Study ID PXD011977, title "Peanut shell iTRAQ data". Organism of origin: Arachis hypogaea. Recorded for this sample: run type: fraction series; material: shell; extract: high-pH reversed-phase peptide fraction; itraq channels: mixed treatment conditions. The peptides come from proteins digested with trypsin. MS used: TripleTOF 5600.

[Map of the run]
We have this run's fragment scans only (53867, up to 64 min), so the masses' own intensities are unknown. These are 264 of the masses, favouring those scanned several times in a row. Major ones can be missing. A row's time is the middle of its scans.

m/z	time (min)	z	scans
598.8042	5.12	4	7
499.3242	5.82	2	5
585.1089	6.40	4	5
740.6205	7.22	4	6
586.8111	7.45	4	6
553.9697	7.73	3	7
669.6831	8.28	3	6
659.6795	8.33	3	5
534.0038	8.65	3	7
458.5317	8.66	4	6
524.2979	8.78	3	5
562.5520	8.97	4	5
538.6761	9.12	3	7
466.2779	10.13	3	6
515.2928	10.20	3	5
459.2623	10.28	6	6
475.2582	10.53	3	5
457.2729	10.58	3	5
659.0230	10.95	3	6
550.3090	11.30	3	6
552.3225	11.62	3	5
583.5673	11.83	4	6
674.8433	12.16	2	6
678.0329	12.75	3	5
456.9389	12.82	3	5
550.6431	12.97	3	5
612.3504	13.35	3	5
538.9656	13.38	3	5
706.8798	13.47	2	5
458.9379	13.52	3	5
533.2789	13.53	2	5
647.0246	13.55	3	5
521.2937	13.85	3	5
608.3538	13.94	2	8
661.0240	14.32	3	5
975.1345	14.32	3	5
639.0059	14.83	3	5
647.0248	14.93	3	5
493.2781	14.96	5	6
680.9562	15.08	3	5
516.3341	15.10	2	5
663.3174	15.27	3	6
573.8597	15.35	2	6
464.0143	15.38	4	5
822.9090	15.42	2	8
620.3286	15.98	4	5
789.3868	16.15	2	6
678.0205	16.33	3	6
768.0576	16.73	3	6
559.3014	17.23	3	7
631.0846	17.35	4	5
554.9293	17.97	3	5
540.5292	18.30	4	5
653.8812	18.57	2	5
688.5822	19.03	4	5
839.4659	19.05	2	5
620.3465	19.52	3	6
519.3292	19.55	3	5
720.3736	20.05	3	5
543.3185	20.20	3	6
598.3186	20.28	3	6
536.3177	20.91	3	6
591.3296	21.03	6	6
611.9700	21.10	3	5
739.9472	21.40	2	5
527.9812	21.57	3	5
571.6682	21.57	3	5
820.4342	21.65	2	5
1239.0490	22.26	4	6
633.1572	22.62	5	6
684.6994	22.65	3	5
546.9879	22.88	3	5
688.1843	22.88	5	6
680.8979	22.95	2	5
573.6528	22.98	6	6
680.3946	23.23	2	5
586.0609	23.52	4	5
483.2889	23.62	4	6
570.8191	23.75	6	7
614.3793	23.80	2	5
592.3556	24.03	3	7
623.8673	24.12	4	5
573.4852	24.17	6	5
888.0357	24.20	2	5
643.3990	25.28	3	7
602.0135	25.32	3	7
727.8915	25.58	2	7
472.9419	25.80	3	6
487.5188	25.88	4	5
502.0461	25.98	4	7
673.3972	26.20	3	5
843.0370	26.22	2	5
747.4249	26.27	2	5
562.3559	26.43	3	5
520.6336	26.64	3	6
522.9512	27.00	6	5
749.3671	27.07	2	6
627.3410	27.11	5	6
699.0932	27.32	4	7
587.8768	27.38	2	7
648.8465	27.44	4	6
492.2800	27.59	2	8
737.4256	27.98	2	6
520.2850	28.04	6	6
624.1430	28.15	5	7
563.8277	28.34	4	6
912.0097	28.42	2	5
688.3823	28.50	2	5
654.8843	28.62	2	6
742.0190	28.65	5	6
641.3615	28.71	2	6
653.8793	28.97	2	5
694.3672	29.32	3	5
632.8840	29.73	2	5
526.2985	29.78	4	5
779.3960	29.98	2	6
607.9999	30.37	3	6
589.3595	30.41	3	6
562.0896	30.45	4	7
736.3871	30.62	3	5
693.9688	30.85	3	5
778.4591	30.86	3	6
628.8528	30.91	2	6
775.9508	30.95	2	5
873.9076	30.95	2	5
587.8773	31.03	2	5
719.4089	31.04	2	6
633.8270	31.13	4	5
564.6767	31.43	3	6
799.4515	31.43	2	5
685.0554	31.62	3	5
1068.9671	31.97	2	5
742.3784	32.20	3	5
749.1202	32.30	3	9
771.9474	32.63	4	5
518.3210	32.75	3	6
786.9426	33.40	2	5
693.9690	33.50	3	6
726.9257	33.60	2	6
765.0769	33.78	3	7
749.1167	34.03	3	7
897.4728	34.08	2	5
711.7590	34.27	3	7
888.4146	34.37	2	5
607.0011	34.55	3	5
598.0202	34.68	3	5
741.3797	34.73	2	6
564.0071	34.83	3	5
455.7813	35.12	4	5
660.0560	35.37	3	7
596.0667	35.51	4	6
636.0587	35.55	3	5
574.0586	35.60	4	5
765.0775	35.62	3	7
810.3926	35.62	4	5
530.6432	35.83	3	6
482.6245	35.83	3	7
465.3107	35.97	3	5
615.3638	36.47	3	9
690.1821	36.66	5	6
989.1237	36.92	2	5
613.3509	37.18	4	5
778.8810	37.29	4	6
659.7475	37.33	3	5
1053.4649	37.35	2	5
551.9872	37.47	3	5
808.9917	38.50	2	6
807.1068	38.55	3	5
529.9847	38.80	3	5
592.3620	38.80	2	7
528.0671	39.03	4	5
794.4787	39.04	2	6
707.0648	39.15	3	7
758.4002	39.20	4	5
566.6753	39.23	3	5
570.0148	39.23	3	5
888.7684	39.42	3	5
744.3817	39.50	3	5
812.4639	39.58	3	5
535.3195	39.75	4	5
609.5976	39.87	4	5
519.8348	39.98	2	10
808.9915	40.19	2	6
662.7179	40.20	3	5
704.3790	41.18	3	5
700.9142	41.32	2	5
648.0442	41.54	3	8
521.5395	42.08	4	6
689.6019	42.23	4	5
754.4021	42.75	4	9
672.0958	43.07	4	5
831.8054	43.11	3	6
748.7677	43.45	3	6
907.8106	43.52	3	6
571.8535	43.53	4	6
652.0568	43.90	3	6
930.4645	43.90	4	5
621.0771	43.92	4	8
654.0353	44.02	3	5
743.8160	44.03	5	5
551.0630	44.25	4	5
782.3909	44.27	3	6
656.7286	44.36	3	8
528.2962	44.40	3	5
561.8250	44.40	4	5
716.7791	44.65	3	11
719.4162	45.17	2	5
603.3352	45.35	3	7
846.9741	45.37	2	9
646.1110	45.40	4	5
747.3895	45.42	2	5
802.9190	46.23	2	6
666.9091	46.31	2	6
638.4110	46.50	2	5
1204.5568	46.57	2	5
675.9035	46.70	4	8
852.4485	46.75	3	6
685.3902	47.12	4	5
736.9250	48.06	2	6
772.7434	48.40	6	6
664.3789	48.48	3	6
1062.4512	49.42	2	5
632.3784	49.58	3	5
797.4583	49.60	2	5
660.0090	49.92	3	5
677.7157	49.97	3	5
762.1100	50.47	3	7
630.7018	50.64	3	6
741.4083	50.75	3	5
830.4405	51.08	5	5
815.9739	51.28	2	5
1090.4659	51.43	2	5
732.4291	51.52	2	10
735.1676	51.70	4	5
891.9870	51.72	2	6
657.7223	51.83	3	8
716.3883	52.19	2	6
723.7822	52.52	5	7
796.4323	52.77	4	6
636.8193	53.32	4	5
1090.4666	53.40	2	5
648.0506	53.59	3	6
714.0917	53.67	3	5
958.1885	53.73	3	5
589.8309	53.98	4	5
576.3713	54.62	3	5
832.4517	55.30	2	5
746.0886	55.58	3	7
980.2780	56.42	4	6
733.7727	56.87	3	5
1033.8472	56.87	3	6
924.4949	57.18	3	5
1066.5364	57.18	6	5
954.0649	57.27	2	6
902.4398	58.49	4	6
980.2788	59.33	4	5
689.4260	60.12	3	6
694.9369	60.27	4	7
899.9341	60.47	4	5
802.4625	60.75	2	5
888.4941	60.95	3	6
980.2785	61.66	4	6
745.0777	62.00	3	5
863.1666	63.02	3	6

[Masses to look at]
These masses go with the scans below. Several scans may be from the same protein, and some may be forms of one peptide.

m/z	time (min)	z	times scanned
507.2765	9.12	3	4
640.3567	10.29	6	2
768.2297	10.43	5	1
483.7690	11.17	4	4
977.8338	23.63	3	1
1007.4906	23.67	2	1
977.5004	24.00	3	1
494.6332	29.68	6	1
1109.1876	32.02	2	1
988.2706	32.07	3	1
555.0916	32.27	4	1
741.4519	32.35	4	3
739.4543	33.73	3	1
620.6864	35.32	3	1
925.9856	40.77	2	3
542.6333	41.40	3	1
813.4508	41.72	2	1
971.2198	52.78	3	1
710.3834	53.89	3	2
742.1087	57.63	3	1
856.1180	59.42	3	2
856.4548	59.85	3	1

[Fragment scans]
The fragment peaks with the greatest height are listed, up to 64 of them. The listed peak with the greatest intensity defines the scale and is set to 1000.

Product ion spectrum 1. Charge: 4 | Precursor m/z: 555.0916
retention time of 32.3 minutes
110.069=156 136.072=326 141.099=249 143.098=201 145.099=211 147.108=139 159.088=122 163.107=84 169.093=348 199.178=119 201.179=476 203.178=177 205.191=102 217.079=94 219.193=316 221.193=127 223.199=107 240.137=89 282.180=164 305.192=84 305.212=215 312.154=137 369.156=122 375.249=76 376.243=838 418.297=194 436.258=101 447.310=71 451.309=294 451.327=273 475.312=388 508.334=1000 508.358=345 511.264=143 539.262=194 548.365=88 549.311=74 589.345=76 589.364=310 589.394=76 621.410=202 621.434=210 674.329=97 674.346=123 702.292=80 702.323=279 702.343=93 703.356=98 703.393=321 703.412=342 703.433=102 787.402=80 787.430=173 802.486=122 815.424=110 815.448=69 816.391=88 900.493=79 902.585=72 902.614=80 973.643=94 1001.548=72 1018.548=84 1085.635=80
Annotated peaks:
m/z 508.33: y2 +GK(+304.21)
m/z 621.43: y3 +I
m/z 902.59: y6 +PAL
m/z 973.64: y7 +A
m/z 376.24: b1 +(+304.21)-A
m/z 475.31: b2 +V
m/z 589.36: b3 +N
m/z 703.41: b4 +N
m/z 802.49: b5 +V
m/z 1018.55: b7 +N(+0.98)T
m/z 240.14: APA internal
m/z 282.18: IAP internal
m/z 305.21: cleaved tag
Shortlist:
1) (+304.21)-AVNNVN(+0.98)TIIAPALIGK(+304.21) (0.90)

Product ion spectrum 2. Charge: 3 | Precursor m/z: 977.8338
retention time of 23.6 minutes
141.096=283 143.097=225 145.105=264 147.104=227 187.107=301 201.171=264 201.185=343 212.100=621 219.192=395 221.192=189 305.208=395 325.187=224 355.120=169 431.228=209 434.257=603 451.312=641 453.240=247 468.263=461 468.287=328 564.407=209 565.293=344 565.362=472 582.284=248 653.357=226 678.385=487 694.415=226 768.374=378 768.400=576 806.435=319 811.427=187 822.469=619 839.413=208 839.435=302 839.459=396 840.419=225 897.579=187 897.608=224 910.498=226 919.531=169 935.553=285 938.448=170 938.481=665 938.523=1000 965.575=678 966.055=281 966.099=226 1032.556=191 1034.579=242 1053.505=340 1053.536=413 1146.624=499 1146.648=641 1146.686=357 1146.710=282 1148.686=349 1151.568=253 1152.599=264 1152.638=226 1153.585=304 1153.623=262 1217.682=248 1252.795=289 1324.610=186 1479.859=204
Annotated peaks:
m/z 451.31: y1 +K(+304.21)
m/z 565.36: y2 +N
m/z 694.42: y3 +E
m/z 822.47: y4 +Q
m/z 935.55: y5 +I
m/z 1146.65: y7 +PN
m/z 1217.68: y8 +A
m/z 653.36: b3 +(+304.21)-YGQ
m/z 768.37: b4 +D
m/z 839.41: b5 +A
m/z 938.48: b6 +V
m/z 1053.51: b7 +N(+0.98)
m/z 1152.60: b8 +V
m/z 1324.61: b10 +GD
m/z 1032.56: y6-NH3
m/z 811.43: a5
m/z 910.50: a6
m/z 325.19: PNI internal
m/z 840.42: b5 13C
Shortlist:
1) (+304.21)-YGQDAVN(+0.98)VGDEGGFAPNIQENK(+304.21) (0.95)

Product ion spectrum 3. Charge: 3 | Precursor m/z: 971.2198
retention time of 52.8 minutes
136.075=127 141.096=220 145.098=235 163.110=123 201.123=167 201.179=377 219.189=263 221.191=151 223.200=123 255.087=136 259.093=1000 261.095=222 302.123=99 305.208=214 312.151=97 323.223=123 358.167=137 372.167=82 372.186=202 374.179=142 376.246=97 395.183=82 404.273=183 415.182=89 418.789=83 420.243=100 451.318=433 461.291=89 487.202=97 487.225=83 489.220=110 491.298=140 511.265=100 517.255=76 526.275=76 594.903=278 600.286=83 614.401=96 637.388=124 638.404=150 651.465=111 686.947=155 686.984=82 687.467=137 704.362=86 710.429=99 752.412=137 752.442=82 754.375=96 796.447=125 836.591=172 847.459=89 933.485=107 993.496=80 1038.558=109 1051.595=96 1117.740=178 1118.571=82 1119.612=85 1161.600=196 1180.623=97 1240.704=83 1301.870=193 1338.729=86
Annotated peaks:
m/z 451.32: y1 +K(+304.21)
m/z 637.39: y2 +W
m/z 752.41: y3 +D
m/z 1180.62: y7
m/z 933.49: y14(2+)
m/z 1038.56: y16(2+) +PL
m/z 836.59: b2 +(+304.21)-VK(+304.21)
m/z 418.79: b2(2+)
m/z 1117.74: b5 +PLA
m/z 594.90: b6(2+) +A
m/z 1301.87: b7 +L
m/z 686.95: b8(2+) +A
m/z 415.18: IDEG internal
Shortlist:
1) (+304.21)-VK(+304.21)PLAALAMIDEGELDWK(+304.21) (0.99)

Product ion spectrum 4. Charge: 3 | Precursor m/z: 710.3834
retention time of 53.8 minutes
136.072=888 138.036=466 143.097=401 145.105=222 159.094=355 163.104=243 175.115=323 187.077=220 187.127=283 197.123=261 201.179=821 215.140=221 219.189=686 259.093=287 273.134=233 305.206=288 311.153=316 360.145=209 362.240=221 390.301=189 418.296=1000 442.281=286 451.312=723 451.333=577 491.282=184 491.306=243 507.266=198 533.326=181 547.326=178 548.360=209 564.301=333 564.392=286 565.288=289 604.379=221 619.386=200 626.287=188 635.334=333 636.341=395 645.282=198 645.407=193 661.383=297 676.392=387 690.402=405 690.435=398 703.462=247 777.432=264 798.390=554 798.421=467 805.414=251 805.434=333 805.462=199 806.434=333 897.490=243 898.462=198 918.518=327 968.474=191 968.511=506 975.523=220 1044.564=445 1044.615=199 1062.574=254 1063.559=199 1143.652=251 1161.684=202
Annotated peaks:
m/z 507.27: y4
m/z 564.30: y5 +G
m/z 635.33: y6 +A
m/z 798.39: y7 +Y
m/z 968.51: y9 +AV
m/z 418.30: b1 +(+304.21)-I
m/z 676.39: b3 +EE
m/z 805.43: b4 +E
m/z 918.52: b5 +L
m/z 975.52: b6 +G
m/z 1062.57: b7 +S
m/z 1044.56: b7-H2O
m/z 1143.65: b8-H2O
m/z 390.30: a1
m/z 806.43: b4 13C
Shortlist:
1) (+304.21)-IEEELGSVAVYAGANFR (0.99)

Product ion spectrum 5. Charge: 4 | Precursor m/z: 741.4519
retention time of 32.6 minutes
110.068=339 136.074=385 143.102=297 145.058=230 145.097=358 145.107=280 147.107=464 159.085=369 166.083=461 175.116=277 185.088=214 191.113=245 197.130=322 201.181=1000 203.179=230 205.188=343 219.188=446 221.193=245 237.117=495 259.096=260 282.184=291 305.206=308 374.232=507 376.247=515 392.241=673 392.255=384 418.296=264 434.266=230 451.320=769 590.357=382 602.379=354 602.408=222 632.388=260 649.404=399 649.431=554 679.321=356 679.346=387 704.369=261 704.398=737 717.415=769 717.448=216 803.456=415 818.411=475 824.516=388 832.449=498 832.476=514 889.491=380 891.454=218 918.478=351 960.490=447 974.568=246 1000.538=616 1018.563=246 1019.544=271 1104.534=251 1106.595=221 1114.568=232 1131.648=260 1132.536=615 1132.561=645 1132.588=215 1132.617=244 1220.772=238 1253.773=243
Against scan 1, this peptide measures about 745.44 Da heavier. The peaks in common include scan 1's b1 and b7. Moved by the same mass: scan 1's y2 to 1253.77 (y6 here).
Annotated peaks:
m/z 451.32: y1 +K(+304.21)
m/z 649.43: y3 +PT
m/z 1253.77: y6 +GK(+304.21)D
m/z 824.52: y10(2+)
m/z 376.25: b1 +(+304.21)-A
m/z 704.40: b4 +VN(+0.98)N
m/z 803.46: b5 +V
m/z 1018.56: b7 +NT
m/z 1131.65: b8 +I
m/z 632.39: y3-NH3
m/z 590.36: y5-NH3(2+)
m/z 1000.54: b7-H2O
m/z 282.18: IAP internal
Shortlist:
1) (+304.21)-AVN(+0.98)NVNTIIAPALIGK(+304.21)DPTK(+304.21) (0.80)
2) (+304.21)-AVNN(+0.98)VNTIIAPALIGK(+304.21)DPTK(+304.21) (0.10)
Too few site-determining ions to place the modification firmly.

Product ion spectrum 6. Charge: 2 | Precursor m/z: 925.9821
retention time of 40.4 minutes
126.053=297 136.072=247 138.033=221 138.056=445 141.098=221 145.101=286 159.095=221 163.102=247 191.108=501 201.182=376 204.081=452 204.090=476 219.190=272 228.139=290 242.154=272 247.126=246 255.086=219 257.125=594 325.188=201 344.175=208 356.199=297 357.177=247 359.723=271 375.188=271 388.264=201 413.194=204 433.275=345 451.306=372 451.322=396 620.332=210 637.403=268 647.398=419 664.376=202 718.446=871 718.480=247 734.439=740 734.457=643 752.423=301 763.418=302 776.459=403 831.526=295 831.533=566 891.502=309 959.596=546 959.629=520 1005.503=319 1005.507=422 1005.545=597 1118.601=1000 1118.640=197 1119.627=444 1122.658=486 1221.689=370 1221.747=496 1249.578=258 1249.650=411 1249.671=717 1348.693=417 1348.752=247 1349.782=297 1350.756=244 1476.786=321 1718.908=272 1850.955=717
Annotated peaks:
m/z 247.13: y2 +LD
m/z 375.19: y3 +Q
m/z 433.28: b1 +(+304.21)-Q
m/z 776.46: b4 +TEI
m/z 1005.51: b6 +DN
m/z 1118.60: b7 +L
m/z 1249.65: b8 +M
m/z 1348.69: b9 +V
m/z 1476.79: b10 +Q
m/z 357.18: y3-H2O
m/z 1850.96: precursor
Shortlist:
1) (+304.21)-QTEIDNLMVQQLD (0.98)

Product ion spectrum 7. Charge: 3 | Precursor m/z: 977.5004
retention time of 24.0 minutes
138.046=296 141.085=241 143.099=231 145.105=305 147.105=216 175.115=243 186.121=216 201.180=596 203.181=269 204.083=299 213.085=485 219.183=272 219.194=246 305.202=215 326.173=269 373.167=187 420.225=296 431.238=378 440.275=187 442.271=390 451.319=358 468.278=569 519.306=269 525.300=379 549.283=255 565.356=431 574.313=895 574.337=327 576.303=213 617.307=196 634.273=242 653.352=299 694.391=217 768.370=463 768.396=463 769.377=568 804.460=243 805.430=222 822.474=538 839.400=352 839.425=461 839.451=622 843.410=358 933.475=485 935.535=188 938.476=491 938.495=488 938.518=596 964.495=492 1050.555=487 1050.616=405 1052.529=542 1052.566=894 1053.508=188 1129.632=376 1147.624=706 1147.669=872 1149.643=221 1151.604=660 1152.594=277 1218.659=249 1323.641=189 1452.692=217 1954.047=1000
Compared with scan 2, the neutral mass is about 1.00 Da lighter. Recurring here: scan 2's b3, b4, b5, b6, y1, y2, y4 and y5. Shifted by that mass: that scan's b7 to 1052.53, b8 to 1151.60.
Annotated peaks:
m/z 451.32: y1 +K(+304.21)
m/z 565.36: y2 +N
m/z 694.39: y3 +E
m/z 822.47: y4 +Q
m/z 935.54: y5 +I
m/z 468.28: b1 +(+304.21)-Y
m/z 525.30: b2 +G
m/z 653.35: b3 +Q
m/z 768.37: b4 +D
m/z 839.43: b5 +A
m/z 938.50: b6 +V
m/z 1052.53: b7 +N
m/z 1151.60: b8 +V
m/z 1323.64: b10 +GD
m/z 1452.69: b11 +E
m/z 804.46: y4-H2O
m/z 805.43: y4-NH3
m/z 1129.63: y7-NH3
m/z 440.28: a1
Shortlist:
1) (+304.21)-YGQDAVNVGDEGGFAPNIQENK(+304.21) (0.99)

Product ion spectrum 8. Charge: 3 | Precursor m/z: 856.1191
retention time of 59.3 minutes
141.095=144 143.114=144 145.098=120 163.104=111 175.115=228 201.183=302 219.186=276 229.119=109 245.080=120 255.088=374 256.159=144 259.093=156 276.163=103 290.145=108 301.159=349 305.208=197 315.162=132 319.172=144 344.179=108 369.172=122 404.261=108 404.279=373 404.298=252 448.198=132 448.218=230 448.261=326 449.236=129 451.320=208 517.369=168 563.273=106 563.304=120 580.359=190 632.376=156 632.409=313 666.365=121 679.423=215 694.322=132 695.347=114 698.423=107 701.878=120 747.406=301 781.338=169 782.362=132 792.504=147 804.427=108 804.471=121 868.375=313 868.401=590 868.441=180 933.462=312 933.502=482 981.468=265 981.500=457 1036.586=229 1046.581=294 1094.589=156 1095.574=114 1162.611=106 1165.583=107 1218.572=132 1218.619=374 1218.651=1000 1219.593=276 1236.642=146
Annotated peaks:
m/z 276.16: y2 +TR
m/z 563.27: y5 +DAT
m/z 694.32: y6 +M
m/z 781.34: y7 +S
m/z 868.38: y8 +S
m/z 981.47: y9 +I
m/z 1165.58: y11 +AL
m/z 1236.64: y12 +A
m/z 404.28: b1 +(+304.21)-V
m/z 517.37: b2 +L
m/z 1218.62: y12-H2O
m/z 1219.59: y12-NH3
m/z 666.37: y13-H2O(2+)
m/z 695.35: y14-NH3(2+)
Shortlist:
1) (+304.21)-VLDNGEIDGIAALISSMDATTR (0.90)

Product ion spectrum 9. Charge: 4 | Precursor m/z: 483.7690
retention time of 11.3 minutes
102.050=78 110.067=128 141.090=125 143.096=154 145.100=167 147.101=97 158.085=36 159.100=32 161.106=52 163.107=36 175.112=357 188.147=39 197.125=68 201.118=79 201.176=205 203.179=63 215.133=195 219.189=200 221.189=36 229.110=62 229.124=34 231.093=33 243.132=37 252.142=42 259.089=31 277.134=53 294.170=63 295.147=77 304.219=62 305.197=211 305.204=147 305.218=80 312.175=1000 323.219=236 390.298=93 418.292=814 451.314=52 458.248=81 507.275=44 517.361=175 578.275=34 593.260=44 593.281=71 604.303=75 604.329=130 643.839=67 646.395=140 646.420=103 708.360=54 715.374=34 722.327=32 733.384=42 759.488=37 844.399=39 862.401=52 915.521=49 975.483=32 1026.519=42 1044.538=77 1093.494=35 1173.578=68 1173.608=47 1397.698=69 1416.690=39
Annotated peaks: nothing assigned
Shortlist: no confident match

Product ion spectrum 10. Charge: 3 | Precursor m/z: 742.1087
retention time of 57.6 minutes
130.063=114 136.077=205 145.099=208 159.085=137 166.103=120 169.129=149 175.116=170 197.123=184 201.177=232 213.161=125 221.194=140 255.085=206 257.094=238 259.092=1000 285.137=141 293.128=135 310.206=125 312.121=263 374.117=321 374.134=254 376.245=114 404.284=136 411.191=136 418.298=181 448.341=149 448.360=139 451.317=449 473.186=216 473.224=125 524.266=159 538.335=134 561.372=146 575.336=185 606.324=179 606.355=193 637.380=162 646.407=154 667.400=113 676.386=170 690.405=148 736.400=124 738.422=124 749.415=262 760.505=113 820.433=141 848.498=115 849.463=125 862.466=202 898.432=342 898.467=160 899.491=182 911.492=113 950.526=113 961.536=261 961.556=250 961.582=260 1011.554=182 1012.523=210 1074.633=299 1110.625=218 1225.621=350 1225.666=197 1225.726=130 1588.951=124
Annotated peaks:
m/z 451.32: y1 +K(+304.21)
m/z 667.40: y3 +ES
m/z 738.42: y4 +A
m/z 404.28: b1 +(+304.21)-V
m/z 646.41: b3 +LE
m/z 849.46: y5-NH3
Shortlist:
1) (+304.21)-VLEIVGISIEQAESK(+304.21) isolated at M+1 (0.60)

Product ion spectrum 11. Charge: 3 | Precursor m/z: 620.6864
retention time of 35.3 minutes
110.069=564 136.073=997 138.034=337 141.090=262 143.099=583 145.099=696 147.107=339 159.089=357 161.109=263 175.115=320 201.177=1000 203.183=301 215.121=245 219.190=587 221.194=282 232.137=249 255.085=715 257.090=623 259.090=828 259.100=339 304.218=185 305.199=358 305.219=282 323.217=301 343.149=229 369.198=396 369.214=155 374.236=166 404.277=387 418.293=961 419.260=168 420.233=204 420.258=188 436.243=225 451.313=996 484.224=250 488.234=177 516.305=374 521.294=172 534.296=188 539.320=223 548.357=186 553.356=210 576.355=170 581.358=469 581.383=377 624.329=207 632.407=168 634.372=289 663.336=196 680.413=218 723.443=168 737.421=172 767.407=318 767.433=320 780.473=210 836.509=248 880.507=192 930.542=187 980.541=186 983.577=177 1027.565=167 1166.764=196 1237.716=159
Annotated peaks:
m/z 232.14: y2 +GR
m/z 369.20: y3 +H
m/z 484.22: y4 +D
m/z 767.41: y7 +GLI
m/z 880.51: y8 +L
m/z 418.29: b1 +(+304.21)-L
m/z 581.36: b2 +Y
m/z 980.54: b6
m/z 553.36: a2
m/z 110.07: immonium H
m/z 136.07: immonium Y
Shortlist:
1) (+304.21)-LYVANDLGLIDHGR (0.99)

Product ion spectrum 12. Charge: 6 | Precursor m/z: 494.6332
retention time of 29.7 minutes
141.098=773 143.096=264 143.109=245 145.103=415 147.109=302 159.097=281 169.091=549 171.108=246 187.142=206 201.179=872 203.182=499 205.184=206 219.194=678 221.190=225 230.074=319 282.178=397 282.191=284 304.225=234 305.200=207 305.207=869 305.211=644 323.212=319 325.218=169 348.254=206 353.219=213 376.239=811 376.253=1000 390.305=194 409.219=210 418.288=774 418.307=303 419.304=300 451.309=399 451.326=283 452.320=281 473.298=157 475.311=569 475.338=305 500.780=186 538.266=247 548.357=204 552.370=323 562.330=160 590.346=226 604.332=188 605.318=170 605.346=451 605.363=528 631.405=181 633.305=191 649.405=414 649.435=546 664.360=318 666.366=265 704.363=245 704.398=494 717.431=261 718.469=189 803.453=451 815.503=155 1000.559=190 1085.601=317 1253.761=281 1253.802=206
Compared with scan 1, this peptide measures about 745.42 Da heavier. The peaks in common include that scan's b1 and b2. Moved by the same mass: scan 1's y2 to 1253.76 (y6 here).
Annotated peaks:
m/z 451.33: y1 +K(+304.21)
m/z 552.37: y2 +T
m/z 649.44: y3 +P
m/z 325.22: y3(2+)
m/z 1253.76: y6 +GK(+304.21)D
m/z 376.25: b1 +(+304.21)-A
m/z 475.31: b2 +V
m/z 590.35: b3 +N(+0.98)
m/z 704.40: b4 +N
m/z 803.45: b5 +V
m/z 631.41: y3-H2O
m/z 815.50: y10-H2O(2+)
m/z 1000.56: b7-H2O
m/z 348.25: a1
Shortlist:
1) (+304.21)-AVN(+0.98)NVNTIIAPALIGK(+304.21)DPTK(+304.21) (0.55)
2) (+304.21)-AVNN(+0.98)VNTIIAPALIGK(+304.21)DPTK(+304.21) (0.05)
Too few site-determining ions to place the modification firmly.

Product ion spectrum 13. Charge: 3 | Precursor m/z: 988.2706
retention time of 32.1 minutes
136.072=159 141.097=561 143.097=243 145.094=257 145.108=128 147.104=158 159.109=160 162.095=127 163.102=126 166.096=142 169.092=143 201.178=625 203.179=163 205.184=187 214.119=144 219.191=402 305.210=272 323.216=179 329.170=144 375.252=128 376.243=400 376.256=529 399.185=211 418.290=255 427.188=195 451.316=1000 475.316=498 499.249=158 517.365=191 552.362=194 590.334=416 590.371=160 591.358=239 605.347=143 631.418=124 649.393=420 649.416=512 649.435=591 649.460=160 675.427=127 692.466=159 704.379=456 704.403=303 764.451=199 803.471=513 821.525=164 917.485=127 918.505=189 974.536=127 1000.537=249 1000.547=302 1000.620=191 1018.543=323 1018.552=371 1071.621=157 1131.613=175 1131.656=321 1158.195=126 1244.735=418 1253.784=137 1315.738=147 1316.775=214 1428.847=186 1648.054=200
Compared with scan 1, this peptide measures about 745.45 Da heavier. Recurring here: scan 1's b2 and b7. Shifted by that mass: that scan's y2 to 1253.78 (y6 here), y6 to 1648.05 (y10 here).
Annotated peaks:
m/z 451.32: y1 +K(+304.21)
m/z 552.36: y2 +T
m/z 649.42: y3 +P
m/z 764.45: y4 +D
m/z 1253.78: y6 +GK(+304.21)
m/z 1648.05: y10
m/z 376.26: b1 +(+304.21)-A
m/z 475.32: b2 +V
m/z 590.33: b3 +N(+0.98)
m/z 704.38: b4 +N
m/z 803.47: b5 +V
m/z 917.49: b6 +N
m/z 1018.54: b7 +T
m/z 1131.61: b8 +I
m/z 1244.74: b9 +I
m/z 1315.74: b10 +A
m/z 631.42: y3-H2O
m/z 590.37: y5-NH3(2+)
m/z 675.43: y7-NH3(2+)
m/z 1000.54: b7-H2O
m/z 305.21: cleaved tag
Shortlist:
1) (+304.21)-AVN(+0.98)NVNTIIAPALIGK(+304.21)DPTK(+304.21) (0.90)
2) (+304.21)-AVNN(+0.98)VNTIIAPALIGK(+304.21)DPTK(+304.21) (0.10)
Too few site-determining ions to place the modification firmly.

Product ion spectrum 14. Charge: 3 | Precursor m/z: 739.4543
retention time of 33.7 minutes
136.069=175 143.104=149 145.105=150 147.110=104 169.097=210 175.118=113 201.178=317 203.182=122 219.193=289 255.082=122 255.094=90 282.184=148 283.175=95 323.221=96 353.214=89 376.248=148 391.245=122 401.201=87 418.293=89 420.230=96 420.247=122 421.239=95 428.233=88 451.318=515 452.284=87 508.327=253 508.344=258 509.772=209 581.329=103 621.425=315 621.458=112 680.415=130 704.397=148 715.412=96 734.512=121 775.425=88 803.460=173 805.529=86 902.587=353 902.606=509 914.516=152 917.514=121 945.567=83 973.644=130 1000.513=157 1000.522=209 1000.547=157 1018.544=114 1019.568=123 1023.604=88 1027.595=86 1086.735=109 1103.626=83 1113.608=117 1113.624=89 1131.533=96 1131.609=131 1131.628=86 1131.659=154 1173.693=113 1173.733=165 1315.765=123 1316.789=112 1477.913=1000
Against scan 1, this peptide measures about 1.00 Da lighter. The peaks in common include scan 1's b1, y2, y3, y6 and y7.
Annotated peaks:
m/z 451.32: y1 +K(+304.21)
m/z 508.34: y2 +G
m/z 621.43: y3 +I
m/z 734.51: y4 +L
m/z 902.61: y6 +PA
m/z 973.64: y7 +A
m/z 1086.74: y8 +I
m/z 376.25: b1 +(+304.21)-A
m/z 1000.55: b7-NH3
m/z 1113.62: b8-NH3
m/z 282.18: IAP internal
Shortlist:
1) (+304.21)-AVNNVNTIIAPALIGK(+304.21) (0.99)

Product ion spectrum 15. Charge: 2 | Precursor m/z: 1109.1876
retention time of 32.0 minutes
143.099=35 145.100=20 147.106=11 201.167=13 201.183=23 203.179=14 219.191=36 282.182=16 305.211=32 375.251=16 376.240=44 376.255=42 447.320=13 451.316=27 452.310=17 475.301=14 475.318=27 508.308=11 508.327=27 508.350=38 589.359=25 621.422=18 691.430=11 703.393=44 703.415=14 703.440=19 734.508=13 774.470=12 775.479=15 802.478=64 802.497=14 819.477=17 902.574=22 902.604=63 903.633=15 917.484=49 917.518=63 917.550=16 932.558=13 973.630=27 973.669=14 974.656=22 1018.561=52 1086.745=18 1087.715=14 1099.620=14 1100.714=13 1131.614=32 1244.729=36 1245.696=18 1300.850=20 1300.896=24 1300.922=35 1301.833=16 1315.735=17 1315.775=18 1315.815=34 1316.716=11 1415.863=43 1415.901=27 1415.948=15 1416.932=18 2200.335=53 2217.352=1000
Same neutral mass as scan 1, at another charge and at about the same time. Recurring here: scan 1's b2, b3, b4, b5, b7, y3, y6 and y7.
Annotated peaks:
m/z 451.32: y1 +K(+304.21)
m/z 621.42: y3 +IG
m/z 734.51: y4 +L
m/z 902.60: y6 +PA
m/z 973.63: y7 +A
m/z 1300.85: y10 +TII
m/z 1415.86: y11 +N(+0.98)
m/z 376.26: b1 +(+304.21)-A
m/z 475.32: b2 +V
m/z 589.36: b3 +N
m/z 703.42: b4 +N
m/z 802.48: b5 +V
m/z 917.48: b6 +N(+0.98)
m/z 1018.56: b7 +T
m/z 1131.61: b8 +I
m/z 1244.73: b9 +I
m/z 1315.74: b10 +A
m/z 447.32: a2
m/z 2217.35: precursor
m/z 282.18: IAP internal
m/z 305.21: cleaved tag
Shortlist:
1) (+304.21)-AVNNVN(+0.98)TIIAPALIGK(+304.21) (0.99)

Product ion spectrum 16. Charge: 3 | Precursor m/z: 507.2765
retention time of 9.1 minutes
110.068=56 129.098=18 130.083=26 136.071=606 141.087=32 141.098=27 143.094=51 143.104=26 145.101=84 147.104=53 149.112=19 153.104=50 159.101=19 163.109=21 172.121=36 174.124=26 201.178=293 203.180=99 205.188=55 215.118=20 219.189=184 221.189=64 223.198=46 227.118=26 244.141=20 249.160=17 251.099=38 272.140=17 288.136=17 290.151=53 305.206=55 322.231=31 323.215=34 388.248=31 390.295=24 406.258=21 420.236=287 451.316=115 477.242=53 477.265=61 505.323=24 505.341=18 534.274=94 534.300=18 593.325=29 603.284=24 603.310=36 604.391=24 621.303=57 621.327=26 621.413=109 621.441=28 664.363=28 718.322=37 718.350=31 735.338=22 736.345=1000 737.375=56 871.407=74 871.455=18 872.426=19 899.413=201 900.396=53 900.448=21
Annotated peaks:
m/z 451.32: y1 +K(+304.21)
m/z 621.41: y3 +LG
m/z 420.24: b1 +(+304.21)-D
m/z 477.27: b2 +G
m/z 534.27: b3 +G
m/z 621.30: b4 +S
m/z 736.35: b5 +D
m/z 899.41: b6 +Y
m/z 604.39: y3-NH3
m/z 603.31: b4-H2O
m/z 718.32: b5-H2O
m/z 871.41: a6
Shortlist:
1) (+304.21)-DGGSDYLGK(+304.21) (0.99)

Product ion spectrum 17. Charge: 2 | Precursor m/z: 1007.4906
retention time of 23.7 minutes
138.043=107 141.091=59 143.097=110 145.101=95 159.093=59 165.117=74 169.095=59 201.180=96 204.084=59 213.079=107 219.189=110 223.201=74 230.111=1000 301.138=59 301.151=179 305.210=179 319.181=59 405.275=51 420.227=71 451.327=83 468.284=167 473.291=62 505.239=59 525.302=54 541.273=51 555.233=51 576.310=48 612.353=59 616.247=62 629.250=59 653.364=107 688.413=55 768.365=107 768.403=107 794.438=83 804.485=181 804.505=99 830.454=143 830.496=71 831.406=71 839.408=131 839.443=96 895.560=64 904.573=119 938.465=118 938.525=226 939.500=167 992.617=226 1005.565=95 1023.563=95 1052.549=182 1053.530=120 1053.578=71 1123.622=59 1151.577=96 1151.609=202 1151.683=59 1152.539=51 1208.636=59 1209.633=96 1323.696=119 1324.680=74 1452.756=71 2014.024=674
Relative to scan 7, the neutral mass is about 916.51 Da lighter. Recurring here: scan 7's b1, b2, b3, b5, b7 and b8.
Annotated peaks:
m/z 230.11: y2 +PN
m/z 301.15: y3 +A
m/z 505.24: y5 +GF
m/z 468.28: b1 +(+304.21)-Y
m/z 525.30: b2 +G
m/z 653.36: b3 +Q
m/z 768.40: b4 +D
m/z 839.41: b5 +A
m/z 1052.55: b7 +VN
m/z 1151.61: b8 +V
m/z 1208.64: b9 +G
Shortlist:
1) (+304.21)-YGQDAVNVGDEGGFAPN (0.99)

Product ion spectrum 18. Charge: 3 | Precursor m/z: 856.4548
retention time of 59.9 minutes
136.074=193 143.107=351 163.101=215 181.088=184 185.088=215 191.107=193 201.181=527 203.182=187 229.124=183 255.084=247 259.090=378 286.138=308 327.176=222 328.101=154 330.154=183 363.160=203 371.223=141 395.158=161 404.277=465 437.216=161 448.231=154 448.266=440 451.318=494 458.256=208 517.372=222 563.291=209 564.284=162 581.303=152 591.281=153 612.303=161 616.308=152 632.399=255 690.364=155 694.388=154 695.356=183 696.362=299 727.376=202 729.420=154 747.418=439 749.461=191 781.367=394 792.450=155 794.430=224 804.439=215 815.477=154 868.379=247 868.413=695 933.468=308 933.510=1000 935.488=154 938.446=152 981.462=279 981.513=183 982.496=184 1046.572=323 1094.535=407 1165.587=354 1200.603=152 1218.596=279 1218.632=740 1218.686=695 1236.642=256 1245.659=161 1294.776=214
Compared with scan 8, the neutral mass is about 1.01 Da heavier. Recurring here: that scan's b1, b2, y8, y9, y11 and y12.
Annotated peaks:
m/z 868.38: y8
m/z 981.46: y9 +I
m/z 1094.54: y10 +L
m/z 1165.59: y11 +A
m/z 1236.64: y12 +A
m/z 404.28: b1 +(+304.21)-V
m/z 517.37: b2 +L
m/z 632.40: b3 +D
m/z 747.42: b4 +N(+0.98)
m/z 804.44: b5 +G
m/z 933.47: b6 +E
m/z 1046.57: b7 +I
m/z 1218.63: b9 +DG
m/z 695.36: y14-NH3(2+)
m/z 729.42: b4-H2O
m/z 1200.60: b9-H2O
m/z 286.14: IDG internal
Shortlist:
1) (+304.21)-VLDN(+0.98)GEIDGIAALISSMDATTR (0.99)

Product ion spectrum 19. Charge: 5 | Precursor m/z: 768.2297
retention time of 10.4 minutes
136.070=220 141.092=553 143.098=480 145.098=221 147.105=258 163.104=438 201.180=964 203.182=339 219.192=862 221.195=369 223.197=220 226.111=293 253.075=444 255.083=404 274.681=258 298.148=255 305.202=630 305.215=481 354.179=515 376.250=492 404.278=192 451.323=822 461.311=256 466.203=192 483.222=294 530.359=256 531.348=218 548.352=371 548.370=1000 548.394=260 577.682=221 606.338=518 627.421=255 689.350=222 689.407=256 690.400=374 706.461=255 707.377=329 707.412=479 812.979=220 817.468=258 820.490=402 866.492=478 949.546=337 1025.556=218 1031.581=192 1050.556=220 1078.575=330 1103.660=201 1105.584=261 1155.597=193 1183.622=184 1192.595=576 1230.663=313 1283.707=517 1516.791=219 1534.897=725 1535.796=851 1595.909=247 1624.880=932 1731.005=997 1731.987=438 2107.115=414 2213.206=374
Annotated peaks:
m/z 451.32: y1 +K(+304.21)
m/z 548.37: y2 +P
m/z 817.47: y10(2+)
m/z 1731.01: y11 +P
m/z 2213.21: y15
m/z 376.25: b1 +(+304.21)-A
m/z 606.34: b3 +TE
m/z 707.38: b4 +T
m/z 1078.58: b7 +LEE
m/z 1192.60: b8 +N
m/z 1624.88: b9 +K(+304.21)
m/z 2107.12: b13
m/z 530.36: y2-H2O
m/z 531.35: y2-NH3
m/z 689.41: y4-NH3
m/z 1050.56: a7
m/z 354.18: PQQ internal
m/z 483.22: PQQE internal
m/z 305.22: cleaved tag
Shortlist:
1) (+304.21)-ATETLEENK(+304.21)PQQEPPK(+304.21)PDADSAPK(+304.21) (0.90)

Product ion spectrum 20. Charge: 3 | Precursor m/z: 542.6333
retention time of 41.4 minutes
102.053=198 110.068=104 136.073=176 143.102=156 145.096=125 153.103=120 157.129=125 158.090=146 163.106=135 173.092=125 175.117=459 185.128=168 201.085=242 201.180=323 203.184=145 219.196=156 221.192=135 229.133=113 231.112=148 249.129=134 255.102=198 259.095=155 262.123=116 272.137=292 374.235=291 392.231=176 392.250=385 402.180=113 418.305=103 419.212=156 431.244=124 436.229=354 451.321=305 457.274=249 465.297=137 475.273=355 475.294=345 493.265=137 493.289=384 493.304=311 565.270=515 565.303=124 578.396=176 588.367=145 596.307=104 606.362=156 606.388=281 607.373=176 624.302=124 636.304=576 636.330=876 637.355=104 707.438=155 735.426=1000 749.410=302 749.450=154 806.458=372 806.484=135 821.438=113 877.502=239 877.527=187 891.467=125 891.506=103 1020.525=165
Annotated peaks:
m/z 175.12: y1 +R
m/z 436.23: y3 +FN
m/z 565.27: y4 +E
m/z 636.30: y5 +A
m/z 891.47: y8 +AAI
m/z 1020.53: y9 +E
m/z 392.25: b1 +(+304.21)-S
m/z 493.29: b2 +T
m/z 606.39: b3 +L
m/z 735.43: b4 +E
m/z 806.46: b5 +A
m/z 877.50: b6 +A
m/z 158.09: y1-NH3
m/z 272.14: y2-NH3
m/z 419.21: y3-NH3
m/z 475.27: b2-H2O
m/z 588.37: b3-H2O
m/z 465.30: a2
m/z 173.09: EA-CO internal
m/z 185.13: AI internal
m/z 201.09: EA internal
Shortlist:
1) (+304.21)-STLEAAIAEFNR (0.99)

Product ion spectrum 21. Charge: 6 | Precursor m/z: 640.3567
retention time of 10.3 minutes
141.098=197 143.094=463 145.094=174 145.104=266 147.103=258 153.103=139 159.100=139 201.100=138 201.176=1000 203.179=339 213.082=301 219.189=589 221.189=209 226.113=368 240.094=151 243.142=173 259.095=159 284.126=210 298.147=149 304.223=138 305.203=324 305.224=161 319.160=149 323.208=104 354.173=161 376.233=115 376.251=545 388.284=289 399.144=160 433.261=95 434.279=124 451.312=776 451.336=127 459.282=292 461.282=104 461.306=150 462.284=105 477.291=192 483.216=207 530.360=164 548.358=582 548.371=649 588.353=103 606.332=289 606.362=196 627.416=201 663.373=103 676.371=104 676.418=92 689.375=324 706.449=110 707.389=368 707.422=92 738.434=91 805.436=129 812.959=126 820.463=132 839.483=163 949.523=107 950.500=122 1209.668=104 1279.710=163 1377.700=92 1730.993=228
The same neutral mass as scan 19, in a different charge state and at about the same time. Recurring here: scan 19's b1, b3, b4, y1, y2 and y11.
Annotated peaks:
m/z 451.31: y1 +K(+304.21)
m/z 548.37: y2 +P
m/z 706.45: y4 +SA
m/z 1730.99: y11
m/z 663.37: y13(3+) +QE
m/z 376.25: b1 +(+304.21)-A
m/z 477.29: b2 +T
m/z 606.33: b3 +E
m/z 707.39: b4 +T
m/z 820.46: b5 +L
m/z 949.52: b6 +E
m/z 812.96: b9(2+) +ENK(+304.21)
m/z 530.36: y2-H2O
m/z 459.28: b2-H2O
m/z 689.38: b4-H2O
m/z 1279.71: precursor(3+)
m/z 284.13: PDA internal
m/z 627.42: PPK(+304.21) internal
m/z 805.44: EENK(+304.21) internal
Shortlist:
1) (+304.21)-ATETLEENK(+304.21)PQQEPPK(+304.21)PDADSAPK(+304.21) (0.99)

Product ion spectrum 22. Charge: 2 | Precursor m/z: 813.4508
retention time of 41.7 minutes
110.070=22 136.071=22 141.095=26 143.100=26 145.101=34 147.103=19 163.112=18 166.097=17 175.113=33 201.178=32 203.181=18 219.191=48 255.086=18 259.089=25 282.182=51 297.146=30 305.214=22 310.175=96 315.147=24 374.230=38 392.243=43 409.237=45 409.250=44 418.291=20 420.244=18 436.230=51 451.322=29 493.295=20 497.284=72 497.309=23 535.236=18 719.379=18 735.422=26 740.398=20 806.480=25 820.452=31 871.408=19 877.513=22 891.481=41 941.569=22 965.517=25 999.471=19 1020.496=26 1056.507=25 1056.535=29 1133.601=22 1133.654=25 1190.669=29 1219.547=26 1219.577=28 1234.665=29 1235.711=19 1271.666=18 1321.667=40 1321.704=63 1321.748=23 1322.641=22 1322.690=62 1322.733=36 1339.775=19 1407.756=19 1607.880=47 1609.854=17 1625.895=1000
Same neutral mass as scan 20, at another charge and at about the same time. The peaks in common include scan 20's b1, b2, b4, y3 and y8.
Annotated peaks:
m/z 436.23: y3 +FNR
m/z 891.48: y8
m/z 1020.50: y9 +E
m/z 1133.60: y10 +L
m/z 1234.67: y11 +T
m/z 392.24: b1 +(+304.21)-S
m/z 493.30: b2 +T
m/z 735.42: b4 +LE
m/z 1190.67: b9
m/z 1625.90: precursor
m/z 305.21: cleaved tag
Shortlist:
1) (+304.21)-STLEAAIAEFNR (0.90)

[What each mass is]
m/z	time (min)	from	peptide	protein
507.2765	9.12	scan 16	(+304.21)-DGGSDYLGK(+304.21)	phosphopyruvate hydratase (A0A445CQ67)
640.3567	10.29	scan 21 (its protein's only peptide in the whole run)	(+304.21)-ATETLEENK(+304.21)PQQEPPK(+304.21)PDADSAPK(+304.21)	DEK-C domain-containing protein (A0A444XWG3) (rests on one peptide)
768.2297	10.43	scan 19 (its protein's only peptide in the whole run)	(+304.21)-ATETLEENK(+304.21)PQQEPPK(+304.21)PDADSAPK(+304.21)	DEK-C domain-containing protein (A0A444XWG3) (rests on one peptide)
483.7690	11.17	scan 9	unassigned	-
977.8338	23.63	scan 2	(+304.21)-YGQDAVN(+0.98)VGDEGGFAPNIQENK(+304.21)	phosphopyruvate hydratase (A0A445CQ67)
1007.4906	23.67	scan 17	(+304.21)-YGQDAVNVGDEGGFAPN	phosphopyruvate hydratase (A0A445CQ67)
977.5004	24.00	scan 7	(+304.21)-YGQDAVNVGDEGGFAPNIQENK(+304.21)	phosphopyruvate hydratase (A0A445CQ67)
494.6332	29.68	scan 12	(+304.21)-AVN(+0.98)NVNTIIAPALIGK(+304.21)DPTK(+304.21) (uncertain)	phosphopyruvate hydratase (A0A445CQ67), if the peptide is right
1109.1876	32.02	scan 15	(+304.21)-AVNNVN(+0.98)TIIAPALIGK(+304.21)	phosphopyruvate hydratase (A0A445CQ67)
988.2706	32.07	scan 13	(+304.21)-AVN(+0.98)NVNTIIAPALIGK(+304.21)DPTK(+304.21) (site uncertain)	phosphopyruvate hydratase (A0A445CQ67)
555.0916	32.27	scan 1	(+304.21)-AVNNVN(+0.98)TIIAPALIGK(+304.21)	phosphopyruvate hydratase (A0A445CQ67)
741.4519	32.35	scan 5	(+304.21)-AVN(+0.98)NVNTIIAPALIGK(+304.21)DPTK(+304.21) (site uncertain)	phosphopyruvate hydratase (A0A445CQ67)
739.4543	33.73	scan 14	(+304.21)-AVNNVNTIIAPALIGK(+304.21)	phosphopyruvate hydratase (A0A445CQ67)
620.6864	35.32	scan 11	(+304.21)-LYVANDLGLIDHGR	Aminoacyl-transfer RNA synthetases class-II family profile domain-containing protein (A0A444Z2V8)
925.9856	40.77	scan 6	(+304.21)-QTEIDNLMVQQLD	phosphopyruvate hydratase (A0A445CQ67)
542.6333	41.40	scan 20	(+304.21)-STLEAAIAEFNR	SEC7 domain-containing protein (A0A444ZAW5)
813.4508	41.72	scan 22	(+304.21)-STLEAAIAEFNR	SEC7 domain-containing protein (A0A444ZAW5)
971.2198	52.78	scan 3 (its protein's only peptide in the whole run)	(+304.21)-VK(+304.21)PLAALAMIDEGELDWK(+304.21)	inorganic diphosphatase (A0A445BAT5) (rests on one peptide)
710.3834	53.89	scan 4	(+304.21)-IEEELGSVAVYAGANFR	phosphopyruvate hydratase (A0A445CQ67)
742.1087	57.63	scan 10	(+304.21)-VLEIVGISIEQAESK(+304.21) isolated at M+1 (uncertain)	Aminoacyl-transfer RNA synthetases class-II family profile domain-containing protein (A0A444Z2V8), if the peptide is right
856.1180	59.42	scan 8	(+304.21)-VLDNGEIDGIAALISSMDATTR	Aminoacyl-transfer RNA synthetases class-II family profile domain-containing protein (A0A444Z2V8)
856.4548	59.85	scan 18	(+304.21)-VLDN(+0.98)GEIDGIAALISSMDATTR	Aminoacyl-transfer RNA synthetases class-II family profile domain-containing protein (A0A444Z2V8)

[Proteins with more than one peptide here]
- Scans 1, 2, 4, 5, 6, 7, 13, 14, 15, 16 and 17: 7 peptides of phosphopyruvate hydratase (Ahy_A06g027922, A0A445CQ67). These scans cover residues 53-61, 66-98, 205-226 and 422-438 of its 444 residues. Scan 12 may belong here too.
- Scans 8, 11 and 18: 2 peptides of Aminoacyl-transfer RNA synthetases class-II family profile domain-containing protein (Ahy_B05g076257, A0A444Z2V8). These scans cover residues 414-435 and 469-482 of its 642 residues. Scan 10 may belong here too.